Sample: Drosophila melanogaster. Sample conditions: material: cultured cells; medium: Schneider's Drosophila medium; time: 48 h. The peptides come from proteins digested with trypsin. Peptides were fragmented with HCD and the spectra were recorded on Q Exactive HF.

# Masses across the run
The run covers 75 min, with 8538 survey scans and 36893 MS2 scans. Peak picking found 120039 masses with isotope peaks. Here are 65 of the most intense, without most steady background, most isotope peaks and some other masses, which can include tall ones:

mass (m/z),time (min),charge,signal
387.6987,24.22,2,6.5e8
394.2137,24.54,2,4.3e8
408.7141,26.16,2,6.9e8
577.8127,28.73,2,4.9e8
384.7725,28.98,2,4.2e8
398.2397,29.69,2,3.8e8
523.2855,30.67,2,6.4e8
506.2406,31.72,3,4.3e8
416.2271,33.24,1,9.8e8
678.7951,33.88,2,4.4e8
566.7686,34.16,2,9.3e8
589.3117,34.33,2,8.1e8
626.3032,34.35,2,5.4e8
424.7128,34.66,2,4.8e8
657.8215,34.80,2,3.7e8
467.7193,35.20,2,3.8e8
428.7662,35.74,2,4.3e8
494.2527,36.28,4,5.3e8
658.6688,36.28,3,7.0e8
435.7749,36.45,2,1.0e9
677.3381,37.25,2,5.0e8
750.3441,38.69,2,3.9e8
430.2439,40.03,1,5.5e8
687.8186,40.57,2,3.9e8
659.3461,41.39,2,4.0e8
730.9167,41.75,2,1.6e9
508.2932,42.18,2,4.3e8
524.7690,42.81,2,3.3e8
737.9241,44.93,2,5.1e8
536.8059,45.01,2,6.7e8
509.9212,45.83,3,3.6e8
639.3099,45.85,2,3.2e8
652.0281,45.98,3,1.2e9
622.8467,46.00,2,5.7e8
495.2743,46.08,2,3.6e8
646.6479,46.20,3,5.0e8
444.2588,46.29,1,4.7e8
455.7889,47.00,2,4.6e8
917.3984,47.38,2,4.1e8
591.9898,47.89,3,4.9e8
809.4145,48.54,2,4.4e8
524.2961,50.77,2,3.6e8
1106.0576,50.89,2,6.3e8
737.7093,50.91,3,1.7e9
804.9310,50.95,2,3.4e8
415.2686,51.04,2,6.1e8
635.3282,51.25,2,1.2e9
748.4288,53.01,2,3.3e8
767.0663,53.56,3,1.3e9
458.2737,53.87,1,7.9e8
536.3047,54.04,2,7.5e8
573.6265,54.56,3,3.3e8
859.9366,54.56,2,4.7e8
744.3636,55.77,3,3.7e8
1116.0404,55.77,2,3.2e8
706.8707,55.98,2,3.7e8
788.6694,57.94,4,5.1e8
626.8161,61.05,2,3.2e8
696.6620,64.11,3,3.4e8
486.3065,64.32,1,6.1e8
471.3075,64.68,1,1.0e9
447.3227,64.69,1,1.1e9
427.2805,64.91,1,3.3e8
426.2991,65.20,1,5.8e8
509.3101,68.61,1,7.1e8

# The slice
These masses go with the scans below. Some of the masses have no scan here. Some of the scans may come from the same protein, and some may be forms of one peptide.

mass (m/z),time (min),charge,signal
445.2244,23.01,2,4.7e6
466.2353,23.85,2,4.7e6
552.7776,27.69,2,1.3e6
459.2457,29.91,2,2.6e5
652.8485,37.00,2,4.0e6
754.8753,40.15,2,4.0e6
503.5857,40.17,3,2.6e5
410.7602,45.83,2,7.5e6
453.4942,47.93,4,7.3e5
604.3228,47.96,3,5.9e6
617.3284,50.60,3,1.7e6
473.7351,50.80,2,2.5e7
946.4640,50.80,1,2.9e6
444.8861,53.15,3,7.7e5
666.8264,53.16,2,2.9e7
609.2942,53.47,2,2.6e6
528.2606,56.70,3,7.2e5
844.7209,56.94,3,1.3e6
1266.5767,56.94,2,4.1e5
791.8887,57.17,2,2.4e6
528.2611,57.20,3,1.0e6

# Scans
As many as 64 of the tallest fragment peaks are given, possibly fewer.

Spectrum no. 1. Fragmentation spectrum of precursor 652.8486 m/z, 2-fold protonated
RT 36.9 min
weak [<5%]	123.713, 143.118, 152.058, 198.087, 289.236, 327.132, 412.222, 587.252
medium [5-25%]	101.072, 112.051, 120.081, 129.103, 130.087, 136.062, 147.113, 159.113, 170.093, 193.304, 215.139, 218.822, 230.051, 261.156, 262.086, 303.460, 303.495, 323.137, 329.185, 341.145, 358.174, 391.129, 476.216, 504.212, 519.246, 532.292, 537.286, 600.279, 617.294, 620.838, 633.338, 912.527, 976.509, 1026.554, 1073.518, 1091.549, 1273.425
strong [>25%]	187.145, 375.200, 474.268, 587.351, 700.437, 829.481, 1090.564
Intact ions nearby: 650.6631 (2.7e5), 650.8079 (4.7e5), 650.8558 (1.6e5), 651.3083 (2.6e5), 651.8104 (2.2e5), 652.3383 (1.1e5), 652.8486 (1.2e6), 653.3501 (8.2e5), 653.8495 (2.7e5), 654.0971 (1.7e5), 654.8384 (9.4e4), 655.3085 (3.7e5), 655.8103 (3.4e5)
Matches:
  TLNM[Oxidation]EIIVNNK - very strong, 99%
Annotation: a2 = 187.15, y5 = 587.35, y4 = 474.27, y3 = 375.20, y7 = 829.48, y6 = 700.44, y9 = 1090.56, b2 = 215.14, NM[Oxidation] internal = 262.09, LNM[Oxidation]E internal = 504.21, NM[Oxidation]E internal = 391.13, y1-H2O = 129.10, y9-CH4SO = 1026.55, y2 = 261.16, b4 = 476.22, b3 = 329.19, y8 = 976.51, y1 = 147.11, y3-NH3 = 358.17, y1-NH3 = 130.09, b4-CH4SO = 412.22, b5-H2O = 587.25

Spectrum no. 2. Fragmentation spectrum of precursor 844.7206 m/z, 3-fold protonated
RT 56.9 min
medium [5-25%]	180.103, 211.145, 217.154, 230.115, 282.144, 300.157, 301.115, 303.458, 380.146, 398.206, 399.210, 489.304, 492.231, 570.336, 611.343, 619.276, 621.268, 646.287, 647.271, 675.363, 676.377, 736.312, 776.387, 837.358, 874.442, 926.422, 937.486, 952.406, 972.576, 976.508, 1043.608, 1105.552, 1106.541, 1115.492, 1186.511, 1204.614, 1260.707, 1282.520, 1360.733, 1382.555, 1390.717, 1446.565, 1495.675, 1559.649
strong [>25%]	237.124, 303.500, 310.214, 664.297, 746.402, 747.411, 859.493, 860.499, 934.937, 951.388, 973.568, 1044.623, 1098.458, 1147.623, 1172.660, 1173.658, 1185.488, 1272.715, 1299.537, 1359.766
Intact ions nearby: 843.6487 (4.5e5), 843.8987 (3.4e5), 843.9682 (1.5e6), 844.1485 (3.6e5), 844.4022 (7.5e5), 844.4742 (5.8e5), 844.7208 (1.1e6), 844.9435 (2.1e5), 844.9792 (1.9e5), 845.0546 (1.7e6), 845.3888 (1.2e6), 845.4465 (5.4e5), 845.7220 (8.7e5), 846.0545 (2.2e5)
Matches:
  TYDANVPLVLM[Oxidation]NSFNTDEDTEK - very strong, 99%
Annotation: y11 = 1299.54, a2 = 237.12, y8 = 951.39, y9 = 1098.46, y10 = 1185.49, b6 = 664.30, y16++ = 934.94, VPL internal = 310.21, b3 = 380.15, y11-NH3 = 1282.52, y7 = 837.36, y13 = 1559.65, y12 = 1446.57, b6-H2O = 646.29, b6-NH3 = 647.27, DAN internal = 301.12, y5 = 621.27, b8 = 874.44, PLVLM[Oxidation] internal = 570.34, y4 = 492.23, y16-NH3++ = 926.42, y6 = 736.31, y3-H2O++ = 180.10
Probably co-isolated: EAVELPLTHFELYK, charge 2, m/z 844.95; its peaks: b3 = 300.16, y7 = 937.49, y9 = 1147.62, y10 = 1260.71

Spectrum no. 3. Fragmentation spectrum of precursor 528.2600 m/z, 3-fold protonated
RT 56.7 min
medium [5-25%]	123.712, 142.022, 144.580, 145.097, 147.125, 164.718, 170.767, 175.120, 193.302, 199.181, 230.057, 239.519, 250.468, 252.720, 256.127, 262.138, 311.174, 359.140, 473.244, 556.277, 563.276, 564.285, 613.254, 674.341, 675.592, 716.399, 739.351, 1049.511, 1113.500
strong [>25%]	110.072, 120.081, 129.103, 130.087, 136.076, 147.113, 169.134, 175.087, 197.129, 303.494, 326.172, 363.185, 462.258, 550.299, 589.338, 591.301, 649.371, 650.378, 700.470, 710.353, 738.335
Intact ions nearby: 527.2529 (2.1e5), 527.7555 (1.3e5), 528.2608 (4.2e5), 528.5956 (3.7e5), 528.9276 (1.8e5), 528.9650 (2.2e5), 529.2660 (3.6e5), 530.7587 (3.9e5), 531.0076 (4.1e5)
Matches:
  ATTPVEFVM[Oxidation]EVTDK - very strong, 99%
Annotation: immonium F = 120.08, y6 = 738.34, y5 = 591.30, y1 = 147.11, y1-NH3 = 130.09, y1-H2O = 129.10, y4 = 462.26, PVE internal = 326.17, y3 = 363.19, y6-CH4SO = 674.34, b3-H2O = 256.13, y9 = 1113.50, y9-CH4SO = 1049.51, a2 = 145.10, y2 = 262.14, PVEF internal = 473.24

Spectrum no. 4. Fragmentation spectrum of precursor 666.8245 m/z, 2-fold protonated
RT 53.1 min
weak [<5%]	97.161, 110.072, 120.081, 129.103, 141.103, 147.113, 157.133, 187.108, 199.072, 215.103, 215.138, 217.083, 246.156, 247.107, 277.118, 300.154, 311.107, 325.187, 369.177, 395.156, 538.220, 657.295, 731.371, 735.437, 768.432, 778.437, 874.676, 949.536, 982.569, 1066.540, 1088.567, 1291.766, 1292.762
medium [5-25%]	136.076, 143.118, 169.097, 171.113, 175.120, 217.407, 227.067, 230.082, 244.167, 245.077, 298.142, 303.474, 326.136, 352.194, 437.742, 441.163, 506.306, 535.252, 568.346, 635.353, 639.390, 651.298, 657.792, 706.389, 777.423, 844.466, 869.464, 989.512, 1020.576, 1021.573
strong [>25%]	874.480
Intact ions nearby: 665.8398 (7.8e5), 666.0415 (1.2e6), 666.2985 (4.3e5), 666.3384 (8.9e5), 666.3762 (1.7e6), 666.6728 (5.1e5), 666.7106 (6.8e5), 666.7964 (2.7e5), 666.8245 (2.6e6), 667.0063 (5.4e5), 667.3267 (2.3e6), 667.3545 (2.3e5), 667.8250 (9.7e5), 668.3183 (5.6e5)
Matches:
  EDVDPAAEFLAR - very strong, 99%
Annotation: y8 = 874.48, y9 = 989.51, b2 = 245.08, y7 = 777.42, y6 = 706.39, y8++ = 437.74, y5 = 635.35, y4 = 506.31, b2-H2O = 227.07, b3-H2O = 326.14, y1 = 175.12, PA internal = 169.10, b4-H2O = 441.16, a2 = 217.08, DV internal = 215.10, y10 = 1088.57, immonium F = 120.08, b5-H2O = 538.22, y2 = 246.16, PA-CO internal = 141.10, PAAE internal = 369.18, EF internal = 277.12, DV-CO internal = 187.11

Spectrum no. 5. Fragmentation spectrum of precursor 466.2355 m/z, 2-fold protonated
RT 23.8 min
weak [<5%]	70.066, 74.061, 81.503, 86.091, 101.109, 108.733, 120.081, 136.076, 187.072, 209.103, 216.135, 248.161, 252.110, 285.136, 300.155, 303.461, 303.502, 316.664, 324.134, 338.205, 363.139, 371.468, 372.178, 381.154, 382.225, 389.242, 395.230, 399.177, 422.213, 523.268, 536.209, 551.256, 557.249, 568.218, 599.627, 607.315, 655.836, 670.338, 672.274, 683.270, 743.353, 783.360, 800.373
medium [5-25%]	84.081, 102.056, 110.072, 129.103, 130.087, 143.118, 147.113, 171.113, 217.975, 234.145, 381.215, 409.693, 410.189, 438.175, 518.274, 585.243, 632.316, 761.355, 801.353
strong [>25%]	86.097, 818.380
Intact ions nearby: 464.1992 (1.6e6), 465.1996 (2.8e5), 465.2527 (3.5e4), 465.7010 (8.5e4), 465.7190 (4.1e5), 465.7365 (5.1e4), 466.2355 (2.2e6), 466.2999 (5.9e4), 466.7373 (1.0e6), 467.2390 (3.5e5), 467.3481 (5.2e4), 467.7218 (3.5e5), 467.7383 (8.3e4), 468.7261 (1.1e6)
Matches:
  LGENHFSK - very strong, 99%
Annotation: immonium L/I = 86.10, y7 = 818.38, y7++ = 409.69, y1 = 147.11, b2 = 171.11, immonium K-NH3 = 84.08, immonium H = 110.07, y1-H2O = 129.10, y3 = 381.22, y5 = 632.32, y2 = 234.15, y4 = 518.27, GENH internal = 438.18, y1-NH3 = 130.09, a2 = 143.12, y6 = 761.36, y7-NH3 = 801.35, immonium E = 102.06, b5 = 551.26, y6-H2O++ = 372.18, immonium F = 120.08, y7-H2O = 800.37, y5++ = 316.66, GE internal = 187.07, ENH internal = 381.15, NH internal = 252.11, HF internal = 285.14, NHF internal = 399.18, immonium K = 101.11, y6-H2O = 743.35, b3 = 300.16, ENH-H2O internal = 363.14, y2-H2O = 216.14

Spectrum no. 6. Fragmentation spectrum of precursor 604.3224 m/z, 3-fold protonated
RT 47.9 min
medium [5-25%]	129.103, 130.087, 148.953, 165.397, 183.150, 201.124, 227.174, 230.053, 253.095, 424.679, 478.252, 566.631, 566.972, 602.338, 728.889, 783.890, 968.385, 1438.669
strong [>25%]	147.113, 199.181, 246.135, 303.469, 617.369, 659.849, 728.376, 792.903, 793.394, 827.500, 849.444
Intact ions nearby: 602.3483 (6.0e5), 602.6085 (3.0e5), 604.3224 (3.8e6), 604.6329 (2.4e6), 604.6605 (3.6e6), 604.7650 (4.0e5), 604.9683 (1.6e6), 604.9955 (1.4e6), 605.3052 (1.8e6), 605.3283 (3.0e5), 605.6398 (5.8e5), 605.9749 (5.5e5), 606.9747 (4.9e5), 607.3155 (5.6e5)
Matches:
  LLEHDVDRLLETTEK - very strong, 99%
Annotation: y13++ = 792.90, y12++ = 728.38, a2 = 199.18, y11++ = 659.85, y1 = 147.11, y14++ = 849.44, y14+++ = 566.63, y1-H2O = 129.10, b2 = 227.17, y13-H2O++ = 783.89, y4 = 478.25, y1-NH3 = 130.09, y10++ = 602.34, HD internal = 253.10

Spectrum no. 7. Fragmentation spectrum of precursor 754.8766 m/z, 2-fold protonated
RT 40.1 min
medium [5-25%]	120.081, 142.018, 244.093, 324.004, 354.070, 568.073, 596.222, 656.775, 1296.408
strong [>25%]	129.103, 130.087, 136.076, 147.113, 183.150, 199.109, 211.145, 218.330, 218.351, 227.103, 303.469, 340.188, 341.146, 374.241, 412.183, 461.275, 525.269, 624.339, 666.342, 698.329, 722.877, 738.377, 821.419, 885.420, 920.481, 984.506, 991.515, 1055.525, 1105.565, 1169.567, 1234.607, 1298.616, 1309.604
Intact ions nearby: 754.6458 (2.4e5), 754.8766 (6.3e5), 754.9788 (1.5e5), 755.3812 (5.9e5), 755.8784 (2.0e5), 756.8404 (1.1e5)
Matches:
  LPENAVM[Oxidation]NYSNLK - very strong, 99%
Annotation: y12++ = 698.33, y7-CH4SO = 821.42, y10 = 1169.57, b8 = 885.42, y10-CH4SO = 1105.57, immonium Y = 136.08, y6 = 738.38, PEN internal = 341.15, PE internal = 227.10, y11 = 1298.62, y9 = 1055.53, y1 = 147.11, parent-CH4SO++ = 722.88, a2 = 183.15, y8-CH4SO = 920.48, PENA internal = 412.18, b5 = 525.27, y11-CH4SO = 1234.61, y4 = 461.28, b2 = 211.15, y1-H2O = 129.10, b3 = 340.19, y3 = 374.24, y1-NH3 = 130.09, b6 = 624.34, PE-CO internal = 199.11, EN internal = 244.09

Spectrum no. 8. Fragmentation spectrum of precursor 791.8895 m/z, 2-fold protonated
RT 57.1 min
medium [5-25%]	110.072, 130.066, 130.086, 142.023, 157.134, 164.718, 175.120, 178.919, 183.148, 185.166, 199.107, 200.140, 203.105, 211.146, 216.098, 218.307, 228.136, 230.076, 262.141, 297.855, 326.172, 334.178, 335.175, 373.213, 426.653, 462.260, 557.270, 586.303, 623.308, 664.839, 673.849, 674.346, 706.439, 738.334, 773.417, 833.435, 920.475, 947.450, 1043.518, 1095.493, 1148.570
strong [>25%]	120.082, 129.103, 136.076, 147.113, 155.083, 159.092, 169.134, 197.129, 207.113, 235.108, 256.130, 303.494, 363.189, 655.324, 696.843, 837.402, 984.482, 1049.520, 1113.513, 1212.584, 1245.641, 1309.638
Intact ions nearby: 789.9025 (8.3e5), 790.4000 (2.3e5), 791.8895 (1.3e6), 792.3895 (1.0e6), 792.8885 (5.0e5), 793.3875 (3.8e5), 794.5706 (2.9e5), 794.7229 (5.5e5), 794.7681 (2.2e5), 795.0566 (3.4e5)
Same neutral mass as scan 3, at another charge and at about the same time. Recurring here: that scan's y1, y2, y3, y4, y6 and y9.
Matches:
  ATTPVEFVM[Oxidation]EVTDK - very strong, 99%
Annotation: y9 = 1113.51, y11++ = 655.32, y11 = 1309.64, y8 = 984.48, PV-CO internal = 169.13, y11-CH4SO = 1245.64, PV internal = 197.13, y1-H2O = 129.10, b3-H2O = 256.13, y10 = 1212.58, y9-CH4SO = 1049.52, y1 = 147.11, y7 = 837.40, b2-H2O = 155.08, y12-H2O++ = 696.84, immonium F = 120.08, y3 = 363.19, y6 = 738.33, PVE internal = 326.17, y8-CH4SO = 920.48, y9-H2O = 1095.49, y1-NH3 = 130.09, y2 = 262.14, y4 = 462.26, y9++ = 557.27, TT internal = 203.11, TP internal = 199.11

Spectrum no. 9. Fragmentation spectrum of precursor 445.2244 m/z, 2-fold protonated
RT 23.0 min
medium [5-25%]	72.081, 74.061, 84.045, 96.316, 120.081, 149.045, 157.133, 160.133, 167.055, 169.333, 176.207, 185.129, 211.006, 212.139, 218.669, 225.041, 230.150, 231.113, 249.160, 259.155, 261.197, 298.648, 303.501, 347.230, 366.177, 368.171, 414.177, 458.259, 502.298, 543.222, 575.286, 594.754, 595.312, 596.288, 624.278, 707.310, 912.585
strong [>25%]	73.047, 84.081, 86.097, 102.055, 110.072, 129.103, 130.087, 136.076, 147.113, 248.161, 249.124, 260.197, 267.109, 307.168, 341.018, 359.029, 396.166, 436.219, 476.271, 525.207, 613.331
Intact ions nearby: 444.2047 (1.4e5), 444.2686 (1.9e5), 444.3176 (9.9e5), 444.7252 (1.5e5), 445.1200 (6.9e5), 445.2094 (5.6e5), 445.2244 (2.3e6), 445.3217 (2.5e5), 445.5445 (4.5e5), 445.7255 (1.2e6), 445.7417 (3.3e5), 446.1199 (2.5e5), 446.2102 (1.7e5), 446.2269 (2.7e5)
Matches:
  EFHEVTK - very strong, 99%
Annotation: y1 = 147.11, y1-H2O = 129.10, immonium K-NH3 = 84.08, a2 = 249.12, parent-H2O++ = 436.22, immonium H = 110.07, b4-H2O = 525.21, y1-NH3 = 130.09, b3-H2O = 396.17, y5 = 613.33, y5++ = 307.17, y4 = 476.27, y2 = 248.16, a1 = 102.06, HE internal = 267.11, immonium F = 120.08, y3 = 347.23, b4 = 543.22, b3 = 414.18, b5-H2O = 624.28, immonium T = 74.06, HEV internal = 366.18, y2-H2O = 230.15, immonium E-H2O = 84.05, immonium V = 72.08, y4-H2O = 458.26

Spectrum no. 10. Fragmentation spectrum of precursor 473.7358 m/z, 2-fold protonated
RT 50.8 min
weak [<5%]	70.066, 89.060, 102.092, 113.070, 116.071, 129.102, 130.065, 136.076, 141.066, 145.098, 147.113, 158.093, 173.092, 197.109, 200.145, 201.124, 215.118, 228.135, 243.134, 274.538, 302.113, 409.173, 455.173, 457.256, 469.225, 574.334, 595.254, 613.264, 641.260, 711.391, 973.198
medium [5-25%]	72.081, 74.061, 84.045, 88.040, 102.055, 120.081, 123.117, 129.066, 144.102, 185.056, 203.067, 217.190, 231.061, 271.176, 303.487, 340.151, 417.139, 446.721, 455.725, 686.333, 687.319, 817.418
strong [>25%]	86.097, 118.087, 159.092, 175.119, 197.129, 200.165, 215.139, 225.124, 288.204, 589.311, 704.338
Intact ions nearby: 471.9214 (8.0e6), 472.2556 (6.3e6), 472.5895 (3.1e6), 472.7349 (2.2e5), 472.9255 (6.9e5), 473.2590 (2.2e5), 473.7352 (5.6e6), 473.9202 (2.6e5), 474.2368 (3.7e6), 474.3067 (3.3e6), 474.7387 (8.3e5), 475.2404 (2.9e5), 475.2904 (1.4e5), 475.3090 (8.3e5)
Matches:
  ELDDWLR - very strong, 99%
Annotation: y5 = 704.34, y1 = 175.12, a2 = 215.14, y4 = 589.31, y2 = 288.20, immonium L/I = 86.10, immonium W = 159.09, b2-H2O = 225.12, y5-H2O = 686.33, DD internal = 231.06, immonium D = 88.04, immonium E-H2O = 84.05, y2-NH3 = 271.18, b3-H2O = 340.15, a1 = 102.06, DD-CO internal = 203.07, y6 = 817.42, DDW internal = 417.14, y3-NH3 = 457.26, DW internal = 302.11, b4-H2O = 455.17, b2 = 243.13, b5-H2O = 641.26, y1-NH3 = 158.09

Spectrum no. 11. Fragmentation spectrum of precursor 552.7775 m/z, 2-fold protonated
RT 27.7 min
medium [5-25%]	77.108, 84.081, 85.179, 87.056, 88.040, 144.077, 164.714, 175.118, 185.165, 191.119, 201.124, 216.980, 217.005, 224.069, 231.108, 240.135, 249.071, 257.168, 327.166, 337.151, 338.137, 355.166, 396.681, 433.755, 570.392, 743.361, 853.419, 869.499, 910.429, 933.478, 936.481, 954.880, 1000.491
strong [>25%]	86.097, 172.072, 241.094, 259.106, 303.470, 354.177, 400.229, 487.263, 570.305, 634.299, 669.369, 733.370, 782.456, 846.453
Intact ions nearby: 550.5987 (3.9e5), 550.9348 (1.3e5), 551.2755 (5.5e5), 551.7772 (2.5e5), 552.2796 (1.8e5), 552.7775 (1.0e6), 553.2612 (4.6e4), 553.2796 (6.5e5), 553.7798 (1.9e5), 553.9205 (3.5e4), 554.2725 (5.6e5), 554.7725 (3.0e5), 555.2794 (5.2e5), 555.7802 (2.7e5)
Matches:
  NGSLVM[Oxidation]SPQR - very strong, 99%
Annotation: y5 = 634.30, y6 = 733.37, y4 = 487.26, b3-H2O = 241.09, b2 = 172.07, y7 = 846.45, immonium L/I = 86.10, y6-CH4SO = 669.37, y5-CH4SO = 570.31, y7-CH4SO = 782.46, b4-H2O = 354.18, b3 = 259.11, y3 = 400.23, y8 = 933.48, y1 = 175.12, a2 = 144.08, a1 = 87.06, SL internal = 201.12, a3 = 231.11, b4-NH3 = 355.17

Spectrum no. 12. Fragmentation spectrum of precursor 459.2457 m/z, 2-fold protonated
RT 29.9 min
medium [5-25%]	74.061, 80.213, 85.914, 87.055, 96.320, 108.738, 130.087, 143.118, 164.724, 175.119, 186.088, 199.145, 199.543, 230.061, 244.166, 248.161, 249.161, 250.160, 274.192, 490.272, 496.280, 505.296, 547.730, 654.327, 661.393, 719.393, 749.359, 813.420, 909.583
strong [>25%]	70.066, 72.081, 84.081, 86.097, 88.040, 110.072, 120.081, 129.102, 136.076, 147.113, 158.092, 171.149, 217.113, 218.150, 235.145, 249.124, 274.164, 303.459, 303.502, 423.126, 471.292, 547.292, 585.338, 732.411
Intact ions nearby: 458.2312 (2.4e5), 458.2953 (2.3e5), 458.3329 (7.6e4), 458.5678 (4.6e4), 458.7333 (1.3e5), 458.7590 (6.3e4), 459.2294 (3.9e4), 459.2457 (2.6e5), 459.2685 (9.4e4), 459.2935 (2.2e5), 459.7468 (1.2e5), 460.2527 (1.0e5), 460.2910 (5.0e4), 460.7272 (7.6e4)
Matches:
  NAFNPGVAK - very strong, 99%
Annotation: immonium V = 72.08, y1 = 147.11, immonium F = 120.08, immonium P = 70.07, y1-H2O = 129.10, a2 = 158.09, y5 = 471.29, y2 = 218.15, y7 = 732.41, immonium K-NH3 = 84.08, y6 = 585.34, b2 = 186.09, y1-NH3 = 130.09, a1 = 87.06

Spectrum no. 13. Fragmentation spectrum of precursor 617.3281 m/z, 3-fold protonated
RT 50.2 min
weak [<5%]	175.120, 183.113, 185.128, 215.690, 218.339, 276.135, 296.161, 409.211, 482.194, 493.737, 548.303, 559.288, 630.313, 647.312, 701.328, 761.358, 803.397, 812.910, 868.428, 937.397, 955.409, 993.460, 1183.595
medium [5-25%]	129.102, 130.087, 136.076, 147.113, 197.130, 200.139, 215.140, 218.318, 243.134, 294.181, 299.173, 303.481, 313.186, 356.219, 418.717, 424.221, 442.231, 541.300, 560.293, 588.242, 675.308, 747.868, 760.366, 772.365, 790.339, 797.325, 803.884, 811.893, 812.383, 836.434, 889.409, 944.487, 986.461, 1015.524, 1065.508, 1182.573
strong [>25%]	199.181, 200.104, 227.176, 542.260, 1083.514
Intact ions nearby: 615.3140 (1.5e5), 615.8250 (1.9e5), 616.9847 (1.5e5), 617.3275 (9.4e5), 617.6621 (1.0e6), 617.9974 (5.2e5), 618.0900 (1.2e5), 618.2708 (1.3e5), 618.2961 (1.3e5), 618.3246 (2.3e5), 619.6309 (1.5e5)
Matches:
  LLEIAQVPPEHVDDFK - very strong, 99%
Annotation: y9 = 1083.51, a2 = 199.18, b2 = 227.18, y9++ = 542.26, AQ internal = 200.10, y8 = 986.46, b3 = 356.22, y2 = 294.18, IAQ internal = 313.19, LE internal = 243.13, LE-CO internal = 215.14, y1-H2O = 129.10, EIAQ internal = 442.23, y1 = 147.11, y10 = 1182.57, y9-H2O = 1065.51, PPEHVD internal = 675.31, y7 = 889.41, y6 = 760.37, y1-NH3 = 130.09, VP internal = 197.13, AQV internal = 299.17, y14-NH3++ = 803.88, y8++ = 493.74, IA internal = 185.13, y14-H2O++ = 803.40, y3 = 409.21, y11-NH3++ = 647.31

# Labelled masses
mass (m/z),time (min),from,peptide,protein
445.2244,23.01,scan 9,EFHEVTK,Ugp
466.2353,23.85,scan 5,LGENHFSK,Ugp
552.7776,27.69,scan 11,NGSLVM[Oxidation]SPQR,Ugp
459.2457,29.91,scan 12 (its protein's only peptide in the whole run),NAFNPGVAK,SD04373p (Q8MRG2) (rests on one peptide)
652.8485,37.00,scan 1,TLNM[Oxidation]EIIVNNK,Ugp
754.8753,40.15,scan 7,LPENAVM[Oxidation]NYSNLK,Ugp
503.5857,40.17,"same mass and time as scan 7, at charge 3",LPENAVM[Oxidation]NYSNLK,Ugp
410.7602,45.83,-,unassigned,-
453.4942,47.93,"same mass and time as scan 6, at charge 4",LLEHDVDRLLETTEK,Ugp
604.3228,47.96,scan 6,LLEHDVDRLLETTEK,Ugp
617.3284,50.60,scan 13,LLEIAQVPPEHVDDFK,Ugp
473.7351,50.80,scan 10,ELDDWLR,Clc
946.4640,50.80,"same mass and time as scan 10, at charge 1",ELDDWLR,Clc
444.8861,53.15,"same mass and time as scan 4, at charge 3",EDVDPAAEFLAR,Clc
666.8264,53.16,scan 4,EDVDPAAEFLAR,Clc
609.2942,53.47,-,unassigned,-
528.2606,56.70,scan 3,ATTPVEFVM[Oxidation]EVTDK,Ugp
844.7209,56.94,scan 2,TYDANVPLVLM[Oxidation]NSFNTDEDTEK,Ugp
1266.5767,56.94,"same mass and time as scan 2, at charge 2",TYDANVPLVLM[Oxidation]NSFNTDEDTEK,Ugp
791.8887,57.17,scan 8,ATTPVEFVM[Oxidation]EVTDK,Ugp
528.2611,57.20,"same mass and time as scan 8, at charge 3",ATTPVEFVM[Oxidation]EVTDK,Ugp

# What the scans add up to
- Scans 1, 2, 3, 5, 6, 7, 8, 9, 11 and 13: 9 peptides of UTP--glucose-1-phosphate uridylyltransferase (Ugp, Q9VSW2). These scans cover residues 22-28, 34-48, 84-96, 156-177, 276-289, 308-323, 351-361, 417-426 and 436-443 of its 513 residues.
- Scans 4 and 10: 2 peptides of Clathrin light chain (Clc, Q9VWA1). These scans cover residues 11-22 and 138-144 of its 219 residues.